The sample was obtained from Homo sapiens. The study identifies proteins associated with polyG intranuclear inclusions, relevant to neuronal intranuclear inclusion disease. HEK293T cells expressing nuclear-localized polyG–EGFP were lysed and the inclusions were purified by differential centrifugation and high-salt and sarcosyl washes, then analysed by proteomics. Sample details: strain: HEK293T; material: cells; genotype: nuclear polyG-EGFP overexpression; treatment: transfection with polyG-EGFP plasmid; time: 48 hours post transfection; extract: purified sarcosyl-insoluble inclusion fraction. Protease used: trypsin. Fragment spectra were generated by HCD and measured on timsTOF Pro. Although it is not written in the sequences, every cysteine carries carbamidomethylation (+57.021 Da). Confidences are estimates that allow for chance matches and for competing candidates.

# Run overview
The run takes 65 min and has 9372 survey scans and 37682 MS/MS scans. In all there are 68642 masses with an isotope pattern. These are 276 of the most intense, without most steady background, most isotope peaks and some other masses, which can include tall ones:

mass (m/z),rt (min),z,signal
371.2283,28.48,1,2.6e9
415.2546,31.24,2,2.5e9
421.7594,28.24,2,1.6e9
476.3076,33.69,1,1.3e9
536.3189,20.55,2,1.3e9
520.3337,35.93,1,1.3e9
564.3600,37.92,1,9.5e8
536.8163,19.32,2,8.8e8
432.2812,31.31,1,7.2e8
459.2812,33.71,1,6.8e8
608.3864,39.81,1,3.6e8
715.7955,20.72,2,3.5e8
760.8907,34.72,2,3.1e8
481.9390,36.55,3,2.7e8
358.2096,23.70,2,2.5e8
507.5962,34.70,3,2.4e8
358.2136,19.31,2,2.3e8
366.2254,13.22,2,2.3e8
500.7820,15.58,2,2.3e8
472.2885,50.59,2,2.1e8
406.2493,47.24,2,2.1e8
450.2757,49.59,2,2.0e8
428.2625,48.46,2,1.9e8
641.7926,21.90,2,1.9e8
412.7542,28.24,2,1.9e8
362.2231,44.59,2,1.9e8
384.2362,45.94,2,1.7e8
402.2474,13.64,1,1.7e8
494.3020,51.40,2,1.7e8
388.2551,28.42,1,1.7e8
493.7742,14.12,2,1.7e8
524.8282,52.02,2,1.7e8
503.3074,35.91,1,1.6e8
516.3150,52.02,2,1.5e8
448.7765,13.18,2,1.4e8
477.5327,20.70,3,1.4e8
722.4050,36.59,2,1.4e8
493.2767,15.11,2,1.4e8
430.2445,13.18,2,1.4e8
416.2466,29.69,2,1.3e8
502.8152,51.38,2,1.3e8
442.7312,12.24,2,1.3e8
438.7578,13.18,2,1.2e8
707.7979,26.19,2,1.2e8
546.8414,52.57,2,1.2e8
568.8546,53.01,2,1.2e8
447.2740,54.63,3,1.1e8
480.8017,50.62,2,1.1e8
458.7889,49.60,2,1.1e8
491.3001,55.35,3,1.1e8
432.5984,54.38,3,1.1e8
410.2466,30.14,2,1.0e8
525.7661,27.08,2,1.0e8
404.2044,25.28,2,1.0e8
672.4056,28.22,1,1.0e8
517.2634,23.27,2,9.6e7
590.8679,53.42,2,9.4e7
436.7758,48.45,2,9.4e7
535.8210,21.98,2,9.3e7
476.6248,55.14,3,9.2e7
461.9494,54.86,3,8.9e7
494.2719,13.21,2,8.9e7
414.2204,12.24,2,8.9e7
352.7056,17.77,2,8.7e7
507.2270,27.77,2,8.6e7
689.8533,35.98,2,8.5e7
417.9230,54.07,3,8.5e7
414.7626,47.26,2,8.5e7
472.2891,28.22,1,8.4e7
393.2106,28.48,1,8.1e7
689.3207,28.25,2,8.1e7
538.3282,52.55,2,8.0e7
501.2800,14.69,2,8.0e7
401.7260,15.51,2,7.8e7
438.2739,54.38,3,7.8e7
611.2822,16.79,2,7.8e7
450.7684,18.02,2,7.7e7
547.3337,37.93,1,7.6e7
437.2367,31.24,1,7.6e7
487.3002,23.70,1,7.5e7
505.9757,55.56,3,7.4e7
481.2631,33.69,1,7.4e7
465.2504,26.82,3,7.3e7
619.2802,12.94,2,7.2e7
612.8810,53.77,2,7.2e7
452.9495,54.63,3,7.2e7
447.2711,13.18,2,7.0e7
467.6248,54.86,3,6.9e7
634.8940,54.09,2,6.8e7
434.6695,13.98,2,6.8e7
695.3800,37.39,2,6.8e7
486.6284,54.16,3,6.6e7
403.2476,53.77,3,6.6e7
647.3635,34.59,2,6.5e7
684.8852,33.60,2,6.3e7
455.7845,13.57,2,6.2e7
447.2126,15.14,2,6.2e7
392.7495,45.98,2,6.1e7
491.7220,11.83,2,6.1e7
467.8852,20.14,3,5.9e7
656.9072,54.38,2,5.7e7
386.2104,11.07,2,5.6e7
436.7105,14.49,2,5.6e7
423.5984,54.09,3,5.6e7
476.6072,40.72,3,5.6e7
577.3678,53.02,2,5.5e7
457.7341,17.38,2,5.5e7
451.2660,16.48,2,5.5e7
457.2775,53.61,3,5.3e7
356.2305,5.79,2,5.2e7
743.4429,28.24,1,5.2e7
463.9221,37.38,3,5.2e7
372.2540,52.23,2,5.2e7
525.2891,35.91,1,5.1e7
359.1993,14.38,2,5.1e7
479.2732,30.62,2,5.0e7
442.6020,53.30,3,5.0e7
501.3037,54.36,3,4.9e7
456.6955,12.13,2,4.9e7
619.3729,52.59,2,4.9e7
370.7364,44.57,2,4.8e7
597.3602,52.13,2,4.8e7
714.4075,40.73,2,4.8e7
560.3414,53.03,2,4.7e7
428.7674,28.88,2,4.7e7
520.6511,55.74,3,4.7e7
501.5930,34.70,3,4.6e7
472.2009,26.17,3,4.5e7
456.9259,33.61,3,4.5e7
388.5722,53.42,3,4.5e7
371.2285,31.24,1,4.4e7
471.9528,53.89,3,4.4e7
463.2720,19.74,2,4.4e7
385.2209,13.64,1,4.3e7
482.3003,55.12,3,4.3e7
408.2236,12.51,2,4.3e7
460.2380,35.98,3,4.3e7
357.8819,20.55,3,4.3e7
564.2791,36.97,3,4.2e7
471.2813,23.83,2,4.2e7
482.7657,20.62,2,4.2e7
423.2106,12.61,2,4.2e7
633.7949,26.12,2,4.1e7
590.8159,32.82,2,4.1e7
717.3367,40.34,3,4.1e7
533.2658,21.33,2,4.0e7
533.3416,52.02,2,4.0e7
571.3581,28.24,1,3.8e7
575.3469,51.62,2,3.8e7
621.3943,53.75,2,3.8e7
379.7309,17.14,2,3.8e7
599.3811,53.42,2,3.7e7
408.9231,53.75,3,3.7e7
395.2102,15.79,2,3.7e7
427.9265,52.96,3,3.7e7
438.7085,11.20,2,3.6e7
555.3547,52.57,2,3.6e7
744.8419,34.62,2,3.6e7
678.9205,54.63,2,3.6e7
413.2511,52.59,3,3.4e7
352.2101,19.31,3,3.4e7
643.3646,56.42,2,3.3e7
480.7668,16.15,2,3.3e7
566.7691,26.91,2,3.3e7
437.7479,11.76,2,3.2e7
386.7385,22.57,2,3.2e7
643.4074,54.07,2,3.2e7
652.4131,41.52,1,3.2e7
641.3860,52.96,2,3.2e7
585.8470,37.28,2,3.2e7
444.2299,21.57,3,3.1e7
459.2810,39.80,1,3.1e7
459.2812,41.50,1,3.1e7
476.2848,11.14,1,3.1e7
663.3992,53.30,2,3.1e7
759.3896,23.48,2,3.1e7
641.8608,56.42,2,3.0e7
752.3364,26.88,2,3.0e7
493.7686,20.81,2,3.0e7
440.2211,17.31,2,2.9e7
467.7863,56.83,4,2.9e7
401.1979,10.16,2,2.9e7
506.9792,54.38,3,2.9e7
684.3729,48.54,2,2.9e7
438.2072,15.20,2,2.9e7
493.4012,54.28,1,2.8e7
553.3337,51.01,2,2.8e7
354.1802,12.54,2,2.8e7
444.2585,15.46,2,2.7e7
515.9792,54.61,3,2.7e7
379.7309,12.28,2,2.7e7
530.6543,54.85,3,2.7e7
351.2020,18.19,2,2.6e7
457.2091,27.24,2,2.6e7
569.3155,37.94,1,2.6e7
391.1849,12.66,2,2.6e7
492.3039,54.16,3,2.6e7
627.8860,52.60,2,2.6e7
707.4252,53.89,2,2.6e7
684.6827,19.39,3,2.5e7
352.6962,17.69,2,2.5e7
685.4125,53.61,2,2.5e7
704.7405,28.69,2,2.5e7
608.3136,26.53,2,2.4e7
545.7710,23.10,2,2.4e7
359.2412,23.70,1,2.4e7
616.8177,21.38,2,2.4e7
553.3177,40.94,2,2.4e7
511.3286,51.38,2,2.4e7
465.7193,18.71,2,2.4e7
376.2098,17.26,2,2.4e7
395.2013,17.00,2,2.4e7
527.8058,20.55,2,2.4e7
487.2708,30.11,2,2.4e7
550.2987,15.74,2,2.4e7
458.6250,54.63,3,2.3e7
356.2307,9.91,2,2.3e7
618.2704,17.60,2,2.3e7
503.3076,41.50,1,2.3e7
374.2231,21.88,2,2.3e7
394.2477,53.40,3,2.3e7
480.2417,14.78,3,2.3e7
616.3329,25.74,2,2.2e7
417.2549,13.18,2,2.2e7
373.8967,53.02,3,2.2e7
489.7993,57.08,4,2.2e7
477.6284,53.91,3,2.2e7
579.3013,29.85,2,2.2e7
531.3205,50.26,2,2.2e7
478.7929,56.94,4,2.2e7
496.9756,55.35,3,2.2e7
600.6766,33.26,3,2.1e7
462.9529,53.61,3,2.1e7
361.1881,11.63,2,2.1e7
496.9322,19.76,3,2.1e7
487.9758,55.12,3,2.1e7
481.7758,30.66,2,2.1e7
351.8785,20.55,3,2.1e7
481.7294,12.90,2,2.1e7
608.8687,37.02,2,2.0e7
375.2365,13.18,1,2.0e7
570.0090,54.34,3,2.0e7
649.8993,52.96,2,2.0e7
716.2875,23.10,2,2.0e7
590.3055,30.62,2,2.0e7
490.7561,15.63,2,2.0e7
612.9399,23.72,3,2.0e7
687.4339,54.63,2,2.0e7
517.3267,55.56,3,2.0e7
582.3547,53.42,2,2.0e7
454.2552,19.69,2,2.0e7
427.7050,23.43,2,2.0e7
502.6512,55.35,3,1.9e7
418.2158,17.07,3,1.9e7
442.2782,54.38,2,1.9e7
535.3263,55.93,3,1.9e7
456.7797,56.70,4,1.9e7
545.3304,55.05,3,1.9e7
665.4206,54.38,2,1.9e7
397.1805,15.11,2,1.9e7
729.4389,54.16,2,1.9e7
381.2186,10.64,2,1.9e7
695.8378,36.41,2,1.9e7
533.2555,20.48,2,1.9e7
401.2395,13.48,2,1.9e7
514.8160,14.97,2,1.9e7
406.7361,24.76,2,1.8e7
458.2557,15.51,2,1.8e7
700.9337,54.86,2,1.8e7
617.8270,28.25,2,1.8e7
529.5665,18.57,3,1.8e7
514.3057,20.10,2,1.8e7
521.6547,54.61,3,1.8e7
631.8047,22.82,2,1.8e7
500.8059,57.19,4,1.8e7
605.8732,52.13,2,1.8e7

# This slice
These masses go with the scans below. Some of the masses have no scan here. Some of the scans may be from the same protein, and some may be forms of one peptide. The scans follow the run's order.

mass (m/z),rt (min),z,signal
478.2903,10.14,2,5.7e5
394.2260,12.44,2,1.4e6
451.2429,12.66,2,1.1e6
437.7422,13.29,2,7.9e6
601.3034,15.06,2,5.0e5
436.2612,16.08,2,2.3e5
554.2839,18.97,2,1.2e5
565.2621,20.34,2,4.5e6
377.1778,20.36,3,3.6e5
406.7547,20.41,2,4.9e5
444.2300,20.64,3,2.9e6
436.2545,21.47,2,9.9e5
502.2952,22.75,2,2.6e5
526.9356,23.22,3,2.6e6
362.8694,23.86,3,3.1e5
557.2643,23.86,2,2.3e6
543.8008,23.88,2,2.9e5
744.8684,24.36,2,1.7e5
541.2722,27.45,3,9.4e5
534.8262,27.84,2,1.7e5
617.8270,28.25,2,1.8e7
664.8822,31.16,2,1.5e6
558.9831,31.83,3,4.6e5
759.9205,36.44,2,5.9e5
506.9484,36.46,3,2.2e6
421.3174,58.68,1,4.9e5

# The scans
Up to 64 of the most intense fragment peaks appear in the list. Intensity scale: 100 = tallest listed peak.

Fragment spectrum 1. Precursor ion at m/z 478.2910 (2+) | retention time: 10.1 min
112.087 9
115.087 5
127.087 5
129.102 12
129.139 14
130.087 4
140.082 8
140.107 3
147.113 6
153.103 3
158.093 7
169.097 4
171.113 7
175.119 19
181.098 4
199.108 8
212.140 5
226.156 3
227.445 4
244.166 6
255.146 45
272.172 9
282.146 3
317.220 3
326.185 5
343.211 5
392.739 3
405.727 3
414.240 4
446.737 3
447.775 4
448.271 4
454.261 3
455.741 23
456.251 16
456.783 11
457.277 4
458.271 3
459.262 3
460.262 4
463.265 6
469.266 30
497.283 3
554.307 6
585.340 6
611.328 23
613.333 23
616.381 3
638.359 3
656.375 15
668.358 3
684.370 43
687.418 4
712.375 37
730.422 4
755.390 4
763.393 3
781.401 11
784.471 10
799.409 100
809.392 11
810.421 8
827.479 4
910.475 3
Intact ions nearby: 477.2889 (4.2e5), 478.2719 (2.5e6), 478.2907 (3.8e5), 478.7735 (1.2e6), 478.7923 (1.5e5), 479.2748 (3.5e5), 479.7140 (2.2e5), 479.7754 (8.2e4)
Annotated peaks: no ion series assigned
Peptide: no confident match

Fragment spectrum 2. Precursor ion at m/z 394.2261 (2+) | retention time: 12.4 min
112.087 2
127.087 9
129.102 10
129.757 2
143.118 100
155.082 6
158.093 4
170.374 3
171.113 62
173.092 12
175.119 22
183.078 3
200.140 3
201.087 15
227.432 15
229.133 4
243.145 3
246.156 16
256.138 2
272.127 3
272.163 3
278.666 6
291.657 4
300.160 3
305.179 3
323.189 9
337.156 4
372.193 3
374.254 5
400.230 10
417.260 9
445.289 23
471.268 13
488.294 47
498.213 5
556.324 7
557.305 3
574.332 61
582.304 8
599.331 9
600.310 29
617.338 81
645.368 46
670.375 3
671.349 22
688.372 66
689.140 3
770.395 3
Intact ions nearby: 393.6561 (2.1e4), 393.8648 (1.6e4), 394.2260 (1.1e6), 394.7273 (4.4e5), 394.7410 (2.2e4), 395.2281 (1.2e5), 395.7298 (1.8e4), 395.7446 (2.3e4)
Annotated peaks: 112.087: imm R-NH3; 143.118: a2; 158.093: y1-NH3; 171.113: b2; 173.092: AE-CO internal; 175.119: y1; 183.078: AE-H2O internal; 201.087: AE internal; 229.133: y2-NH3; 243.145: AK[Carbamyl] internal; 246.156: y2; 272.163: a3; 300.160: b3; 400.230: y3-NH3; 417.260: y3; 471.268: y4-NH3; 488.294: y4; 599.331: y5-H2O; 600.310: y5-NH3; 617.338: y5; 671.349: y6-NH3; 688.372: y6
Peptide: VAEAK[Carbamyl]AR (confidence 0.90)
From: pre-rRNA 2'-O-ribose RNA methyltransferase FTSJ3 (FTSJ3, Q8IY81)

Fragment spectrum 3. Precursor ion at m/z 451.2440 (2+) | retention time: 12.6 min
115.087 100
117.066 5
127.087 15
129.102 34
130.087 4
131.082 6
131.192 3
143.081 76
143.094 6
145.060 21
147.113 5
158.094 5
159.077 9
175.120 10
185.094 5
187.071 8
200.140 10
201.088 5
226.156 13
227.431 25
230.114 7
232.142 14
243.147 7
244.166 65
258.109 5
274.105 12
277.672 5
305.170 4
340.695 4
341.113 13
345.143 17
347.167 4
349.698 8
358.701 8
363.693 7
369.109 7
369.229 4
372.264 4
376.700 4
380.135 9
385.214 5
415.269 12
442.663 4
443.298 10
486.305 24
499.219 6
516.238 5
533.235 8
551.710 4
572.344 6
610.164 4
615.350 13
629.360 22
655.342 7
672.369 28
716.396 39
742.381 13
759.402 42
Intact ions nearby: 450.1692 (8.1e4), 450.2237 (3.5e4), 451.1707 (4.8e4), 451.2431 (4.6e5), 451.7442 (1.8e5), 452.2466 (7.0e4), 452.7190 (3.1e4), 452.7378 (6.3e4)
Annotated peaks: 115.087: a2; 117.066: SG-CO internal; 129.102: y1-H2O; 130.087: y1-NH3; 131.082: AS-CO internal; 143.081: b2; 145.060: SG internal; 147.113: y1; 159.077: AS internal; 187.071: GE internal; 201.088: EA internal; 226.156: y2-H2O; 230.114: b3; 243.147: AK[Carbamyl] internal; 244.166: y2; 258.109: GEA internal; 274.105: SGE internal; 345.143: ASGE internal; 415.269: y3; 486.305: y4; 615.350: y5; 655.342: y6-NH3; 672.369: y6; 742.381: y7-NH3; 759.402: y7
Peptide: AASGEAK[Carbamyl]PK (confidence 0.90)
From: Histone H1.4 (H1-4, P10412) (or a close relative)

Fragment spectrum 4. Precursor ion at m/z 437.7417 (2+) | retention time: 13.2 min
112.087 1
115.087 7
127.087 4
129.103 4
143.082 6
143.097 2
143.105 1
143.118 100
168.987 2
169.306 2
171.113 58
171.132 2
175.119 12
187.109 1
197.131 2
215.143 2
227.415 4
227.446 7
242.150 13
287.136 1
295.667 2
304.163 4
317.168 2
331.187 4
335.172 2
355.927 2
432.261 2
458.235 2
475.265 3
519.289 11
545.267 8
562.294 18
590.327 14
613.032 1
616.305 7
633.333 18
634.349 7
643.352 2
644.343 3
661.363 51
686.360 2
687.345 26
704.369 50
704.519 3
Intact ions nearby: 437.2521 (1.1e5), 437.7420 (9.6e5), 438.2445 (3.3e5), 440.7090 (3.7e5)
Annotated peaks: 112.087: imm R-NH3; 115.087: AA-CO internal; 143.082: AA internal; 143.118: a2; 171.113: b2; 175.119: y1; 242.150: b3; 287.136: y2-NH3; 304.163: y2; 317.168: y5 2+; 458.235: y3-NH3; 475.265: y3; 545.267: y4-NH3; 562.294: y4; 616.305: y5-NH3; 633.333: y5; 686.360: y6-H2O; 687.345: y6-NH3; 704.369: y6
Peptide: AVAASK[Carbamyl]ER (confidence 0.90)
From: Histone H1.4 (H1-4, P10412) (or a close relative)

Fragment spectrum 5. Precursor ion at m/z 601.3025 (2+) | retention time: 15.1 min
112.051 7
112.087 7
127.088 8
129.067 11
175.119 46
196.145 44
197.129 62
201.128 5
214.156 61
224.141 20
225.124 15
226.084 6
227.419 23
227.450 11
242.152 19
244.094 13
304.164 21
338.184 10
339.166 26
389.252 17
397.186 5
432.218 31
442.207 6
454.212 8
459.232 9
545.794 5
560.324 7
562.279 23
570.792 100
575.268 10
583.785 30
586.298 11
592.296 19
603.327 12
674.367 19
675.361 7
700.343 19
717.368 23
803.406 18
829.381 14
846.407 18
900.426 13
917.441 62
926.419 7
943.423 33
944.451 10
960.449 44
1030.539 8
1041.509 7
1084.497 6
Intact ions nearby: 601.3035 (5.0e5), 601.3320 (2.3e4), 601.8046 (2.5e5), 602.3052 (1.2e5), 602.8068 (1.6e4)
Annotated peaks: 112.087: imm R-NH3; 175.119: y1; 214.156: a2; 224.141: b2-H2O; 225.124: b2-NH3; 226.084: NE-H2O internal; 242.152: b2; 244.094: NE internal; 304.164: y2; 338.184: b3-H2O; 339.166: b3-NH3; 432.218: y3; 586.298: y4-NH3; 592.296: precursor-H2O 2+; 603.327: y4; 700.343: y5-NH3; 717.368: y5; 829.381: y6-NH3; 846.407: y6; 943.423: y7-NH3; 960.449: y7
Peptide: QLNENK[Carbamyl]QER (confidence 0.90)
From: Splicing factor U2AF 65 kDa subunit (U2AF2, P26368)

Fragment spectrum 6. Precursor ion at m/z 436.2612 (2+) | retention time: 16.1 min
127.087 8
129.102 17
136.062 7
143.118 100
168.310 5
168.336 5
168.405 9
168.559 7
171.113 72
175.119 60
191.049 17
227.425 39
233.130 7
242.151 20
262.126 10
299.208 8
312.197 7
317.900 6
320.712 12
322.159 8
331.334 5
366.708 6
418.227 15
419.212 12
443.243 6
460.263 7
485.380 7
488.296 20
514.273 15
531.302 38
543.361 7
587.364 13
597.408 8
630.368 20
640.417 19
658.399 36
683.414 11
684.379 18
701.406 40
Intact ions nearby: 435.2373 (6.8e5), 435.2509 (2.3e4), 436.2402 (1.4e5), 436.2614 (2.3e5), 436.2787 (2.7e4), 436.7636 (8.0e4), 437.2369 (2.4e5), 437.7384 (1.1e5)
Annotated peaks: 143.118: a2; 171.113: b2; 175.119: y1; 242.151: b3; 460.263: y3; 514.273: y4-NH3; 531.302: y4; 630.368: y5; 684.379: y6-NH3; 701.406: y6
Peptide: AVAVAK[Carbamyl]NR (confidence 0.90)
From: Cytoplasmic 60S subunit biogenesis factor ZNF622 (ZNF622, Q969S3)

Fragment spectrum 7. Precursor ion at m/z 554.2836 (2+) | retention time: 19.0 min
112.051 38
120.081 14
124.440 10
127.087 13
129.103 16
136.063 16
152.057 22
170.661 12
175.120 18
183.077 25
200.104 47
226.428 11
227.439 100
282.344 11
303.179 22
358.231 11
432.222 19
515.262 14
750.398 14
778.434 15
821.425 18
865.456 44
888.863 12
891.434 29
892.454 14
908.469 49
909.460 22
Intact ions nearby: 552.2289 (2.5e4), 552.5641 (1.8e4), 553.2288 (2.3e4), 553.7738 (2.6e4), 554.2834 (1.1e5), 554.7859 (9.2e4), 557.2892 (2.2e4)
Annotated peaks: 120.081: imm F; 175.120: y1; 183.077: b2-NH3; 200.104: b2; 303.179: y2; 432.222: y3; 750.398: y5; 821.425: y6; 891.434: y7-NH3; 908.469: y7
Peptide: AQSAFK[Carbamyl]EQR (confidence 0.90)
From: Cytoskeleton-associated protein 2 (CKAP2, Q8WWK9)

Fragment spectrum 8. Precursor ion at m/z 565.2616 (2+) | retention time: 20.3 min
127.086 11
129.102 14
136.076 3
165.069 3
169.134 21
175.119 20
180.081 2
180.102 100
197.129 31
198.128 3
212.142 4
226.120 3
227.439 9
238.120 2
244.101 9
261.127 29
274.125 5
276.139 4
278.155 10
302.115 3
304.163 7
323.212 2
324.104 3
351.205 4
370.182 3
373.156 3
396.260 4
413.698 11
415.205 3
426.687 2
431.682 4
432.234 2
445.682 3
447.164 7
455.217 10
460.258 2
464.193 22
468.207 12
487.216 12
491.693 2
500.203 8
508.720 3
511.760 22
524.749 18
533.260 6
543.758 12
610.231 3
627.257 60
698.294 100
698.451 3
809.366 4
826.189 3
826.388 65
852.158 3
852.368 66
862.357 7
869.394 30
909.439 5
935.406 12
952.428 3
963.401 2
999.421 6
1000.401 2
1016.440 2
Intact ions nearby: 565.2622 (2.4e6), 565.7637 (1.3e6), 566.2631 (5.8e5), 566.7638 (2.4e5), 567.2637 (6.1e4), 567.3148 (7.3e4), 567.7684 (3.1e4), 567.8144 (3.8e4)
Annotated peaks: 136.076: imm Y; 175.119: y1; 197.129: b2-CH4SO; 261.127: b2; 304.163: y2; 324.104: YC internal; 415.205: b3-NH3; 426.687: y6-NH3 2+; 447.164: y3-NH3; 464.193: y3; 500.203: y7-NH3 2+; 508.720: y7 2+; 533.260: precursor-CH4SO 2+; 610.231: y4-NH3; 627.257: y4; 698.294: y5; 852.368: y6-NH3; 869.394: y6; 952.428: y7-CH4SO; 1016.440: y7
Peptide: LM[Oxidation]K[Carbamyl]AYCER (confidence 0.90)
From: Small ubiquitin-related modifier 2 (SUMO2, P61956) (or a close relative)

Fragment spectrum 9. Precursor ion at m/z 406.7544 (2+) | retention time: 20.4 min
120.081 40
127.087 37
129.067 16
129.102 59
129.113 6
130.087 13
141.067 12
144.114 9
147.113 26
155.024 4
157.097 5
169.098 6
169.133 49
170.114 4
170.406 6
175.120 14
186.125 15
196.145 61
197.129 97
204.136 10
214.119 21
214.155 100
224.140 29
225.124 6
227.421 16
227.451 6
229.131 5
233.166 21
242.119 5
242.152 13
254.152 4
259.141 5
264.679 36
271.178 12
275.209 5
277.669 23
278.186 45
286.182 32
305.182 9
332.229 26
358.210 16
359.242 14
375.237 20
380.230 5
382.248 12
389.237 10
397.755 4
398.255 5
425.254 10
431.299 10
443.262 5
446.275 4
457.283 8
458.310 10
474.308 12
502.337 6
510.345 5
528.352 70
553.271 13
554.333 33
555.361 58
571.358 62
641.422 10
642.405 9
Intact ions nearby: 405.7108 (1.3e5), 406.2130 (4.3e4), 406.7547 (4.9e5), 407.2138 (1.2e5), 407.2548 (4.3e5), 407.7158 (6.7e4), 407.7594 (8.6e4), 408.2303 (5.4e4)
Annotated peaks: 129.102: y1-H2O; 130.087: y1-NH3; 147.113: y1; 214.155: a2; 224.140: b2-H2O; 225.124: b2-NH3; 242.152: b2; 254.152: PVG internal; 277.669: y5-NH3 2+; 286.182: y5 2+; 358.210: y3-NH3; 375.237: y3; 397.755: precursor-H2O 2+; 425.254: PVGK[Carbamyl] internal; 457.283: y4-NH3; 474.308: y4; 554.333: y5-NH3; 571.358: y5
Peptide: QLPVGK[Carbamyl]K (confidence 0.80); else anything else (confidence 0.20)
From: pre-rRNA 2'-O-ribose RNA methyltransferase FTSJ3 (FTSJ3, Q8IY81), if the peptide is right

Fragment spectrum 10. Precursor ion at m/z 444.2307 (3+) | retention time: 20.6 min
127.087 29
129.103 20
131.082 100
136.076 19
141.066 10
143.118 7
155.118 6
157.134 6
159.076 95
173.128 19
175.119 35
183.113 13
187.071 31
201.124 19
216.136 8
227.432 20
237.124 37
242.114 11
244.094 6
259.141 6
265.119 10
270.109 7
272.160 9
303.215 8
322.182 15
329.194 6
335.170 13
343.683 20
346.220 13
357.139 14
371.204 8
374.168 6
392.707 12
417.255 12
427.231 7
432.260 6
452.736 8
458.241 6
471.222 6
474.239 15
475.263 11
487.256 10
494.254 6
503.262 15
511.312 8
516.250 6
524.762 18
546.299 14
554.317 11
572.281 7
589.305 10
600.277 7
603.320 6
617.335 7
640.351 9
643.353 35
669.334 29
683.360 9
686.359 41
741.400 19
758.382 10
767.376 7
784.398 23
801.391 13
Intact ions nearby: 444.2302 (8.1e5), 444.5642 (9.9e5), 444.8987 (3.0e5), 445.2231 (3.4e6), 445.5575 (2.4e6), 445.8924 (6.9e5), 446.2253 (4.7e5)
Annotated peaks: no ion series assigned
Peptide: no peptide assigned

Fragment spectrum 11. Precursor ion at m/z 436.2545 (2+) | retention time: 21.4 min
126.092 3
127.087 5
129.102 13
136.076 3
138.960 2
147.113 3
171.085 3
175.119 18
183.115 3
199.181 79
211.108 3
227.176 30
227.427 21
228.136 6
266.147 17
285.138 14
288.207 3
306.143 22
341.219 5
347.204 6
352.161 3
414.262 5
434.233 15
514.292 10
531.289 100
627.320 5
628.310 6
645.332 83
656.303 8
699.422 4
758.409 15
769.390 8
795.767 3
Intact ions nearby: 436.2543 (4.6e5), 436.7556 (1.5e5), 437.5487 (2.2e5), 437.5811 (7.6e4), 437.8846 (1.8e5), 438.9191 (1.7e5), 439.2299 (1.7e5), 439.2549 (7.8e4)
Annotated peaks: 175.119: y1; 199.181: a2; 227.176: b2; 228.136: LN internal; 266.147: y5 2+; 341.219: b3; 347.204: y3; 434.233: y4; 531.289: y5; 627.320: y6-H2O; 628.310: y6-NH3; 645.332: y6; 758.409: y7
Peptide: LLNPSATR (confidence 0.99)
From: Ribosome biogenesis protein NOP53 (NOP53, Q9NZM5)

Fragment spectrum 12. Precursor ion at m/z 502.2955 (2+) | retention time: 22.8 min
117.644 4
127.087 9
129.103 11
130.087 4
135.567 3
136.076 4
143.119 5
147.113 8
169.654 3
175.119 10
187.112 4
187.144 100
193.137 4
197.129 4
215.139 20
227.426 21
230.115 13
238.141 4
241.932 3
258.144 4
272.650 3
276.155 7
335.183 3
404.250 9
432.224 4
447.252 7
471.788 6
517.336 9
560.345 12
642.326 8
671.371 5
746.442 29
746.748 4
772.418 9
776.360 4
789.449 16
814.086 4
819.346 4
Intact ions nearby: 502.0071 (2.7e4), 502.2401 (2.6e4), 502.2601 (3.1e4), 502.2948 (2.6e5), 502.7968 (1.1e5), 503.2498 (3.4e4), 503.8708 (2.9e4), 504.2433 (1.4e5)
Annotated peaks: 129.103: y1-H2O; 130.087: y1-NH3; 147.113: y1; 187.144: a2; 197.129: b2-H2O; 215.139: b2; 230.115: TQ internal; 258.144: y2-H2O; 276.155: y2; 447.252: y3; 560.345: y4; 671.371: y5-NH3; 772.418: y6-NH3; 789.449: y6
Peptide: TLTQIK[Carbamyl]EK (confidence 0.80); else anything else (confidence 0.20)
From: Deoxynucleotidyltransferase terminal-interacting protein 2 (DNTTIP2, Q5QJE6), if the peptide is right

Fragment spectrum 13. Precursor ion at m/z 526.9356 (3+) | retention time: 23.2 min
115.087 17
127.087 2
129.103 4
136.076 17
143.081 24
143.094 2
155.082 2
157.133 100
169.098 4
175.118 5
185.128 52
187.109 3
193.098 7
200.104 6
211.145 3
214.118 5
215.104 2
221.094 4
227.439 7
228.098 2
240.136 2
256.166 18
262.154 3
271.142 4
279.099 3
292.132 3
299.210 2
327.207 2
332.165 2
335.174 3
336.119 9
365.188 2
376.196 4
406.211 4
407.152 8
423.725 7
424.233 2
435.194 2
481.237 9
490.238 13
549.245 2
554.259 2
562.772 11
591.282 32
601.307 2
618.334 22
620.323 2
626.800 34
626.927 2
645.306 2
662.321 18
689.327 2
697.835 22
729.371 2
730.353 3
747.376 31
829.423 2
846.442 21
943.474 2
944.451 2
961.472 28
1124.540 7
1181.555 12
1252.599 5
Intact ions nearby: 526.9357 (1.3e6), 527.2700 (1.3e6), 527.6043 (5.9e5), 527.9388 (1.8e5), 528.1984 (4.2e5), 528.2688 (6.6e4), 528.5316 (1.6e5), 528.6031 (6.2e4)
Annotated peaks: 115.087: AA-CO internal; 136.076: imm Y; 143.081: AA internal; 157.133: a2; 175.118: y1; 185.128: b2; 187.109: DV-CO internal; 193.098: GY-CO internal; 200.104: AAG internal; 214.118: AAA internal; 215.104: DV internal; 221.094: GY internal; 256.166: b3; 262.154: y2; 271.142: AAAG internal; 279.099: YD internal; 292.132: AGY internal; 299.210: a4; 327.207: b4; 336.119: GYD internal; 365.188: y6-H2O 2+; 376.196: y3; 423.725: y7 2+; 481.237: y8 2+; 490.238: y4; 554.259: y9-NH3 2+; 562.772: y9 2+; 591.282: y10 2+; 601.307: y5-NH3; 618.334: b7; 626.800: y11 2+; 662.321: y12 2+; 689.327: y13-NH3 2+; 697.835: y13 2+; 729.371: y6-H2O; 730.353: y6-NH3; 747.376: y6; 829.423: y7-NH3; 846.442: y7; 943.474: y8-H2O; 944.451: y8-NH3; 961.472: b10; 1124.540: y9; 1181.555: y10; 1252.599: y11
Peptide: ALAAAGYDVEKNNSR (confidence 0.99)
From: Histone H1.4 (H1-4, P10412) (or a close relative)

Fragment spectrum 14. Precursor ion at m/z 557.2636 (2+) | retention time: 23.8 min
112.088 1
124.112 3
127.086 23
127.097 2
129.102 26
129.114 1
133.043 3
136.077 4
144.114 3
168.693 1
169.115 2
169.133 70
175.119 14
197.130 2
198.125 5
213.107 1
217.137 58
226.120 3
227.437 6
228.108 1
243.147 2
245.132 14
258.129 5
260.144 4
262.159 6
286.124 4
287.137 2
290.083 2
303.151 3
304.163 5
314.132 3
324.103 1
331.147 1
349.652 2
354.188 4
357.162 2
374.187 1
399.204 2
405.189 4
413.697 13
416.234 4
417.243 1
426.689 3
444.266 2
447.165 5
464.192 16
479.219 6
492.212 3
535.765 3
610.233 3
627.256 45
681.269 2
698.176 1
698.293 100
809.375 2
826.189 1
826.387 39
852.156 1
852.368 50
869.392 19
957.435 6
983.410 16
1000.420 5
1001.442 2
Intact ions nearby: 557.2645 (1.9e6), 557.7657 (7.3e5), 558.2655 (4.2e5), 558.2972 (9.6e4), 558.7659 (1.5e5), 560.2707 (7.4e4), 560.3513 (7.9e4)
Relative to scan 8, this peptide measures about 16.00 Da lighter. Shared peaks include that scan's y1, y2, y3, y4, y5 and y6. Moved by the same mass: scan 8's b2 to 245.132.
Annotated peaks: 112.088: imm R-NH3; 129.114: imm R; 133.043: imm C(cam); 136.077: imm Y; 175.119: y1; 217.137: a2; 243.147: K[Carbamyl]A internal; 245.132: b2; 287.137: y2-NH3; 290.083: CE internal; 303.151: MK[Carbamyl] internal; 304.163: y2; 314.132: y4 2+; 324.103: YC internal; 349.652: y5 2+; 374.187: MK[Carbamyl]A internal; 399.204: b3-NH3; 416.234: b3; 426.689: y6-NH3 2+; 447.165: y3-NH3; 464.192: y3; 492.212: y7-NH3 2+; 610.233: y4-NH3; 627.256: y4; 681.269: y5-NH3; 698.293: y5; 852.368: y6-NH3; 869.392: y6; 983.410: y7-NH3; 1000.420: y7
Peptide: LMK[Carbamyl]AYCER (confidence 0.55); else [Carbamyl]-LMKAYCER (confidence 0.35)
From: Small ubiquitin-related modifier 2 (SUMO2, P61956) (or a close relative)

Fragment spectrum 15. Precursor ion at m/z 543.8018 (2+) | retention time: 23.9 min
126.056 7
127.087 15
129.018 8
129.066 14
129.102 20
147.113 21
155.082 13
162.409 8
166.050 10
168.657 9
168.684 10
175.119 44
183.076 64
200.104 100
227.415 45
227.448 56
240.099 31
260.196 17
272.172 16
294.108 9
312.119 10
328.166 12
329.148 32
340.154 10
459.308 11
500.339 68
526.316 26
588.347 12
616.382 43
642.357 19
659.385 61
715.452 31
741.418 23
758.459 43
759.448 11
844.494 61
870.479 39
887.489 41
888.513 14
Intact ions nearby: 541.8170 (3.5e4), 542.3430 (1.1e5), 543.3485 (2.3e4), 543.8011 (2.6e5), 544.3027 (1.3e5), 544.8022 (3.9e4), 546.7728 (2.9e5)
Annotated peaks: 175.119: y1; 183.076: b2-NH3; 200.104: b2; 312.119: b3-NH3; 329.148: b3; 459.308: y3; 588.347: y4; 642.357: y5-NH3; 659.385: y5; 741.418: y6-NH3; 758.459: y6; 870.479: y7-NH3; 887.489: y7
Peptide: AQEVAELK[Carbamyl]R (confidence 0.90)
From: pre-rRNA 2'-O-ribose RNA methyltransferase FTSJ3 (FTSJ3, Q8IY81)

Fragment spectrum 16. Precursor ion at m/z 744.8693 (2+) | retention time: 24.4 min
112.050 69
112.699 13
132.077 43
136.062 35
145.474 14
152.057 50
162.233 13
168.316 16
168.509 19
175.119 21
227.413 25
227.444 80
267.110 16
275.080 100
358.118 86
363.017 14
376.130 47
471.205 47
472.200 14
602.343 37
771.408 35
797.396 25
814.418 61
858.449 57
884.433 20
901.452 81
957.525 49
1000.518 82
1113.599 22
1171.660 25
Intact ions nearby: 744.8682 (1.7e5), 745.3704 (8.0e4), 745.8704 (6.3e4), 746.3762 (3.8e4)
Annotated peaks: 175.119: y1; 275.080: b2; 358.118: b3-H2O; 376.130: b3; 471.205: b4-H2O; 602.343: y6; 797.396: y8-NH3; 814.418: y8; 884.433: y9-NH3; 901.452: y9; 1000.518: y10; 1113.599: y11
Peptide: NCTIVSPDAGGAK[Carbamyl]R (confidence 0.80); else anything else (confidence 0.20)
From: Ribose-phosphate pyrophosphokinase 1 (PRPS1, P60891), if the peptide is right

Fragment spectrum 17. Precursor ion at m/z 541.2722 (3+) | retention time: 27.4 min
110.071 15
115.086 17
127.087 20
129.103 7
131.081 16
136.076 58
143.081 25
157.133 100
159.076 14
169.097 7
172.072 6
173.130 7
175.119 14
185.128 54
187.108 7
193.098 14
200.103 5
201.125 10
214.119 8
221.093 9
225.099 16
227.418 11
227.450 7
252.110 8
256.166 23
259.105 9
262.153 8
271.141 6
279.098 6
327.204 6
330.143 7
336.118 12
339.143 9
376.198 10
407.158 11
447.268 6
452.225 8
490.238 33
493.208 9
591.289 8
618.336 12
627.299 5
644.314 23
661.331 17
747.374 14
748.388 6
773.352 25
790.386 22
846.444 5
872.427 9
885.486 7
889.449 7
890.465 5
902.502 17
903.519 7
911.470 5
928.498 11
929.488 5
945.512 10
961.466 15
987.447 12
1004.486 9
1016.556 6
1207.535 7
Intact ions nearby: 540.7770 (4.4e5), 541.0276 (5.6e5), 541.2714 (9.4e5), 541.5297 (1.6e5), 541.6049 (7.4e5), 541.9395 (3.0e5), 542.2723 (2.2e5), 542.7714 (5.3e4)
Against scan 13, the neutral mass is about 43.01 Da heavier. Shared peaks include that scan's b3, b4, b7, b10, y1, y2, y3 and y4. Shifted by that mass: that scan's y6 to 790.386, y7 to 889.449.
Annotated peaks: 115.086: AA-CO internal; 136.076: imm Y; 143.081: AA internal; 157.133: a2; 175.119: y1; 185.128: b2; 193.098: GY-CO internal; 200.103: AAG internal; 214.119: AAA internal; 221.093: GY internal; 256.166: b3; 262.153: y2; 271.141: AAAG internal; 279.098: YD internal; 327.204: b4; 336.118: GYD internal; 376.198: y3; 407.158: AGYD internal; 490.238: y4; 618.336: b7; 644.314: y5-NH3; 661.331: y5; 773.352: y6-NH3; 790.386: y6; 872.427: y7-NH3; 889.449: y7; 961.466: b10; 987.447: y8-NH3; 1004.486: y8; 1207.535: y10-NH3
Peptide: ALAAAGYDVEK[Carbamyl]NNSR (confidence 0.90)
From: Histone H1.4 (H1-4, P10412) (or a close relative)

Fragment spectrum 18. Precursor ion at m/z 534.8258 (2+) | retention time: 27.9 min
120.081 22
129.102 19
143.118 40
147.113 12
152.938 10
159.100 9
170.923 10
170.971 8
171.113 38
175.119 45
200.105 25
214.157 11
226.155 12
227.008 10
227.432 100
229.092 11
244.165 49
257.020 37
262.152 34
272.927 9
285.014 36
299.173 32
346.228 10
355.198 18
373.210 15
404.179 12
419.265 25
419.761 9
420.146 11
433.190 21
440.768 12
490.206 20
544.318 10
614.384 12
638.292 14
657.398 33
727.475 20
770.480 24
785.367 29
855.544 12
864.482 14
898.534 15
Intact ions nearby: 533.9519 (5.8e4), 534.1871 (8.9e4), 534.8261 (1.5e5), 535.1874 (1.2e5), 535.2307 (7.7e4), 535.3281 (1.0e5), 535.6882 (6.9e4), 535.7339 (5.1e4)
Annotated peaks: 129.102: y1-H2O; 143.118: a2; 147.113: y1; 171.113: b2; 226.155: y2-H2O; 244.165: y2; 299.173: b3; 355.198: y3-H2O; 373.210: y3; 440.768: y7-H2O 2+; 544.318: y4; 657.398: y5; 770.480: y6; 898.534: y7
Peptide: VAQILK[Carbamyl]EPK (confidence 0.90)
From: ATP synthase peripheral stalk subunit OSCP, mitochondrial (ATP5PO, P48047)

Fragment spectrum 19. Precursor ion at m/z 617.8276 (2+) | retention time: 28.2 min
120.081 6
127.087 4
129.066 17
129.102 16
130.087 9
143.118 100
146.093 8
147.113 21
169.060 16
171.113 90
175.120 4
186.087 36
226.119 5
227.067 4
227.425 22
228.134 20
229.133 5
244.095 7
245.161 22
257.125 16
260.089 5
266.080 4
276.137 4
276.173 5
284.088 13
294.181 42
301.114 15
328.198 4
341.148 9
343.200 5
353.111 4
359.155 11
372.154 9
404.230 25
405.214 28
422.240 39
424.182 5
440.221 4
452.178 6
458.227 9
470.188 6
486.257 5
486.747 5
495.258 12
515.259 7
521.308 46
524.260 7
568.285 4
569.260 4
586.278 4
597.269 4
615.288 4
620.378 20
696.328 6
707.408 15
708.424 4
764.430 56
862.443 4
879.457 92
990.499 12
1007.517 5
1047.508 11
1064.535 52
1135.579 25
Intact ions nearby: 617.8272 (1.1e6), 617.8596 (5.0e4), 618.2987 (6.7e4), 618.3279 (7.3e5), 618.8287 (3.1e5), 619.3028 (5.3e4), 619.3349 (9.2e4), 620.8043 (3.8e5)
Annotated peaks: 120.081: imm F; 129.066: AG internal; 129.102: y1-H2O; 130.087: y1-NH3; 143.118: a2; 147.113: y1; 171.113: b2; 186.087: GQ internal; 228.134: b3; 244.095: QD internal; 257.125: AGQ internal; 260.089: DGS internal; 276.137: QF internal; 276.173: y2-H2O; 294.181: y2; 301.114: GQD internal; 343.200: GSVV internal; 359.155: DGSV internal; 372.154: AGQD internal; 404.230: y3-H2O; 405.214: y3-NH3; 422.240: y3; 495.258: y9-H2O 2+; 521.308: y4; 524.260: y10-NH3 2+; 568.285: y11 2+; 597.269: b7-H2O; 620.378: y5; 696.328: b8-H2O; 707.408: y6; 764.430: y7; 879.457: y8; 990.499: y9-NH3; 1007.517: y9; 1047.508: y10-NH3; 1064.535: y10; 1135.579: y11
Peptide: VAGQDGSVVQFK (confidence 0.99)
From: Small ubiquitin-related modifier 2 (SUMO2, P61956) (or a close relative)

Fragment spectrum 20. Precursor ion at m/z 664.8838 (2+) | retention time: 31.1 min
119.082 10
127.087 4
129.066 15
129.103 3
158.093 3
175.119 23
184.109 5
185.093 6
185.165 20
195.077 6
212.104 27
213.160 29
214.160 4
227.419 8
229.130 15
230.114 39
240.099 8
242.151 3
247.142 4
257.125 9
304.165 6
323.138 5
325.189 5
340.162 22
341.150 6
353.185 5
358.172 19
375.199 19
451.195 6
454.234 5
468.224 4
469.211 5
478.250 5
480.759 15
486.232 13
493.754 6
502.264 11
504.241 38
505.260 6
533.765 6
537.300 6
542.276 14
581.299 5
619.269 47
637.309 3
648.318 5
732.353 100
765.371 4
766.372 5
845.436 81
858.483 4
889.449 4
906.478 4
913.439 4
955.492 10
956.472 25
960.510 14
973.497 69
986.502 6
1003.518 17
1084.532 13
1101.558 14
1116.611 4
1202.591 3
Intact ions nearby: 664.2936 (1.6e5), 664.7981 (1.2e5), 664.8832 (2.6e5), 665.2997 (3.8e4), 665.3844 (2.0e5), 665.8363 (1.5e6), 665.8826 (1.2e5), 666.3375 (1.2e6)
Annotated peaks: 158.093: y1-NH3; 175.119: y1; 185.165: a2; 213.160: b2; 229.130: y2-NH3; 493.754: y9-NH3 2+; 502.264: y9 2+; 889.449: y8-NH3; 906.478: y8; 986.502: y9-NH3; 1003.518: y9; 1116.611: y10
Peptide: IVLPTEK[Carbamyl]TTGAR (confidence 0.35); else anything else (confidence 0.65)
From: Deoxynucleotidyltransferase terminal-interacting protein 2 (DNTTIP2, Q5QJE6), if the peptide is right

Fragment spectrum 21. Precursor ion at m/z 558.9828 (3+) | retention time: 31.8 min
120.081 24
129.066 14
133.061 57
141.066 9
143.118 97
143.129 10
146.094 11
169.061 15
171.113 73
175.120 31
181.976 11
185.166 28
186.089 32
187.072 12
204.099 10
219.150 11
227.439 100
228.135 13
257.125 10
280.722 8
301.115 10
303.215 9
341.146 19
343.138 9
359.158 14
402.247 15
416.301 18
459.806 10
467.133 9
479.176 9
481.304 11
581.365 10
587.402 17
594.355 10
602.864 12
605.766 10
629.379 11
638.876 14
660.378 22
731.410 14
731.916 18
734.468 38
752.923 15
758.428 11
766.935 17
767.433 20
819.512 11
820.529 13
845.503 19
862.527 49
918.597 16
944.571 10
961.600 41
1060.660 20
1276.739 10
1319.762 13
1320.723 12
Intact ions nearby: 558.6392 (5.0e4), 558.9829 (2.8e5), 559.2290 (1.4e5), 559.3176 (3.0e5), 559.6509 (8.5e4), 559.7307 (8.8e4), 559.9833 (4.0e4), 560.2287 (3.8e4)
Relative to scan 19, the neutral mass is about 440.29 Da heavier. Shared peaks include scan 19's b2 and b3. Moved by the same mass: scan 19's y1 to 587.402 (y4 here), y2 to 734.468 (y5 here), y3 to 862.527 (y6 here), y4 to 961.600 (y7 here), y5 to 1060.660 (y8 here).
Annotated peaks: 120.081: imm F; 129.066: AG internal; 143.118: a2; 171.113: b2; 175.120: y1; 186.089: GQ internal; 228.135: b3; 257.125: AGQ internal; 301.115: GQD internal; 303.215: y2; 359.158: DGSV internal; 416.301: y3; 481.304: y7 2+; 587.402: y4; 594.355: y10-NH3 2+; 602.864: y10 2+; 660.378: y11 2+; 734.468: y5; 752.923: y13 2+; 845.503: y6-NH3; 862.527: y6; 944.571: y7-NH3; 961.600: y7; 1060.660: y8; 1319.762: y11
Peptide: VAGQDGSVVQFK[Carbamyl]IKR (confidence 0.90)
From: Small ubiquitin-related modifier 2 (SUMO2, P61956) (or a close relative)

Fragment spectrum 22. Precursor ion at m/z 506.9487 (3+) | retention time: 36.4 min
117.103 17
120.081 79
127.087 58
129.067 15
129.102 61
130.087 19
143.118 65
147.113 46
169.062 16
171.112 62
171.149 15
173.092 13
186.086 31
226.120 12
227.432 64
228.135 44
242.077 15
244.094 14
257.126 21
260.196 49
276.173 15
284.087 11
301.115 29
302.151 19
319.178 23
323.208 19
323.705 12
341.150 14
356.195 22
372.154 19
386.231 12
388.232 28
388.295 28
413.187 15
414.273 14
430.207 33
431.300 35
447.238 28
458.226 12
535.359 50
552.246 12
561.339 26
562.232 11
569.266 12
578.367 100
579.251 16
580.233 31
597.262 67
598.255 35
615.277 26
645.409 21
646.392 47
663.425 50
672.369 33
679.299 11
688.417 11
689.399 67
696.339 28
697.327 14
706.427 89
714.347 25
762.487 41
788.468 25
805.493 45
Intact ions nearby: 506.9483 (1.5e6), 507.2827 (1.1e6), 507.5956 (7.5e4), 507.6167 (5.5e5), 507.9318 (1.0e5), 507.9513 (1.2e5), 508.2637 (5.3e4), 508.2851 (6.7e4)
Compared with scan 21, the neutral mass is about 156.10 Da lighter. Shared peaks include that scan's b2 and b3. Moved by the same mass: that scan's y2 to 147.113 (y1 here), y3 to 260.196 (y2 here), y4 to 431.300 (y3 here), y5 to 578.367 (y4 here), y6 to 706.427 (y5 here).
Annotated peaks: 120.081: imm F; 129.067: AG internal; 129.102: y1-H2O; 130.087: y1-NH3; 143.118: a2; 147.113: y1; 171.112: b2; 186.086: GQ internal; 228.135: b3; 244.094: QD internal; 257.126: AGQ internal; 260.196: y2; 301.115: GQD internal; 319.178: FK[Carbamyl] internal; 356.195: b4; 372.154: AGQD internal; 414.273: y3-NH3; 431.300: y3; 447.238: QFK[Carbamyl] internal; 561.339: y4-NH3; 578.367: y4; 597.262: b7-H2O; 598.255: b7-NH3; 615.277: b7; 689.399: y5-NH3; 696.339: b8-H2O; 697.327: b8-NH3; 706.427: y5; 714.347: b8; 788.468: y6-NH3; 805.493: y6
Peptide: VAGQDGSVVQFK[Carbamyl]IK (confidence 0.90)
From: Small ubiquitin-related modifier 2 (SUMO2, P61956) (or a close relative)

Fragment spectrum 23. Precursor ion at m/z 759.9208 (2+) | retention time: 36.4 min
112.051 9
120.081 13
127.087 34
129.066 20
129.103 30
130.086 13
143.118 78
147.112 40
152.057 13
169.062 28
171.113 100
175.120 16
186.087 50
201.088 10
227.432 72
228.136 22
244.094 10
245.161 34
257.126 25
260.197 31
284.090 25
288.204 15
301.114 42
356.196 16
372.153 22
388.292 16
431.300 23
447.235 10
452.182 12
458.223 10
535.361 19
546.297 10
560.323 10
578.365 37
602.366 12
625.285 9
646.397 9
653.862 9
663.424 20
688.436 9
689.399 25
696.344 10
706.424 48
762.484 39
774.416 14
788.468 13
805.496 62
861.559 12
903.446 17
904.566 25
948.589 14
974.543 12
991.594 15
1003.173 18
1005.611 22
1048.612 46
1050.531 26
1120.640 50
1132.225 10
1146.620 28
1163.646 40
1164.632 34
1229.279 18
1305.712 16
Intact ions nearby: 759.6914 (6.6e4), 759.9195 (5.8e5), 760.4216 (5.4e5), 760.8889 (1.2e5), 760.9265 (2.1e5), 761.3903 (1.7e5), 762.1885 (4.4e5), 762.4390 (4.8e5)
Same neutral mass as scan 22, in a different charge state and at about the same time. The peaks in common include scan 22's b3, b4, y1, y2, y3, y4, y5 and y6.
Annotated peaks: 120.081: imm F; 129.066: AG internal; 129.103: y1-H2O; 130.086: y1-NH3; 143.118: a2; 147.112: y1; 171.113: b2; 186.087: GQ internal; 228.136: b3; 244.094: QD internal; 257.126: AGQ internal; 260.197: y2; 301.114: GQD internal; 356.196: b4; 372.153: AGQD internal; 431.300: y3; 447.235: QFK[Carbamyl] internal; 560.323: QFK[Carbamyl]I internal; 578.365: y4; 689.399: y5-NH3; 706.424: y5; 788.468: y6-NH3; 805.496: y6; 904.566: y7; 991.594: y8; 1048.612: y9; 1146.620: y10-NH3; 1163.646: y10
Peptide: VAGQDGSVVQFK[Carbamyl]IK (confidence 0.90)
From: Small ubiquitin-related modifier 2 (SUMO2, P61956) (or a close relative)

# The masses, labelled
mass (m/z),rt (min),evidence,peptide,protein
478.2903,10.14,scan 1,unlabelled,-
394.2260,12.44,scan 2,VAEAK[Carbamyl]AR,FTSJ3
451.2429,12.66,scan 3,AASGEAK[Carbamyl]PK,H1-4 (or a close relative)
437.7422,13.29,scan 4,AVAASK[Carbamyl]ER,H1-4 (or a close relative)
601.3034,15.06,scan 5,QLNENK[Carbamyl]QER,U2AF2
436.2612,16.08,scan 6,AVAVAK[Carbamyl]NR,ZNF622
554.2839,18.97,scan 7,AQSAFK[Carbamyl]EQR,CKAP2
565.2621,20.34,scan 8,LM[Oxidation]K[Carbamyl]AYCER,SUMO2 (or a close relative)
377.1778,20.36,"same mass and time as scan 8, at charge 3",LM[Oxidation]K[Carbamyl]AYCER,SUMO2 (or a close relative)
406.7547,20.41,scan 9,QLPVGK[Carbamyl]K (uncertain),"FTSJ3, if the peptide is right"
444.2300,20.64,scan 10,unlabelled,-
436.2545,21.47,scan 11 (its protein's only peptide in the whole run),LLNPSATR,NOP53 (rests on one peptide)
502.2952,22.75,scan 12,TLTQIK[Carbamyl]EK (uncertain),"DNTTIP2, if the peptide is right"
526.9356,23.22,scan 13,ALAAAGYDVEKNNSR,H1-4 (or a close relative)
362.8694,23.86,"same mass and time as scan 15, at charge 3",AQEVAELK[Carbamyl]R,FTSJ3
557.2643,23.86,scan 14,LMK[Carbamyl]AYCER (site uncertain),SUMO2 (or a close relative)
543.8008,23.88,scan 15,AQEVAELK[Carbamyl]R,FTSJ3
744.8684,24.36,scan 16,NCTIVSPDAGGAK[Carbamyl]R (uncertain),"PRPS1, if the peptide is right"
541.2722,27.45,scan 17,ALAAAGYDVEK[Carbamyl]NNSR,H1-4 (or a close relative)
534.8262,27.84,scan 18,VAQILK[Carbamyl]EPK,ATP5PO
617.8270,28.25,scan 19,VAGQDGSVVQFK,SUMO2 (or a close relative)
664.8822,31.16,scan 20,IVLPTEK[Carbamyl]TTGAR (only a guess),"DNTTIP2, if the peptide is right"
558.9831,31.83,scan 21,VAGQDGSVVQFK[Carbamyl]IKR,SUMO2 (or a close relative)
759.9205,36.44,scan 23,VAGQDGSVVQFK[Carbamyl]IK,SUMO2 (or a close relative)
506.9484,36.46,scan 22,VAGQDGSVVQFK[Carbamyl]IK,SUMO2 (or a close relative)
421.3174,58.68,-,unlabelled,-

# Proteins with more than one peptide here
- Scans 2 and 15: 2 peptides of pre-rRNA 2'-O-ribose RNA methyltransferase FTSJ3 (FTSJ3, Q8IY81). These scans cover residues 377-385 and 742-748 of its 847 residues. Scan 9 may belong here too.
- Scans 3, 4, 13 and 17: 3 peptides of Histone H1.4 (H1-4, P10412). These scans cover residues 47-54, 65-79 and 111-119 of its 219 residues. Each could also come from a close relative.
- Scans 8, 14, 19, 21, 22 and 23: 4 peptides of Small ubiquitin-related modifier 2 (SUMO2, P61956). These scans cover residues 22-36 and 43-50 of its 95 residues. Each could also come from a close relative.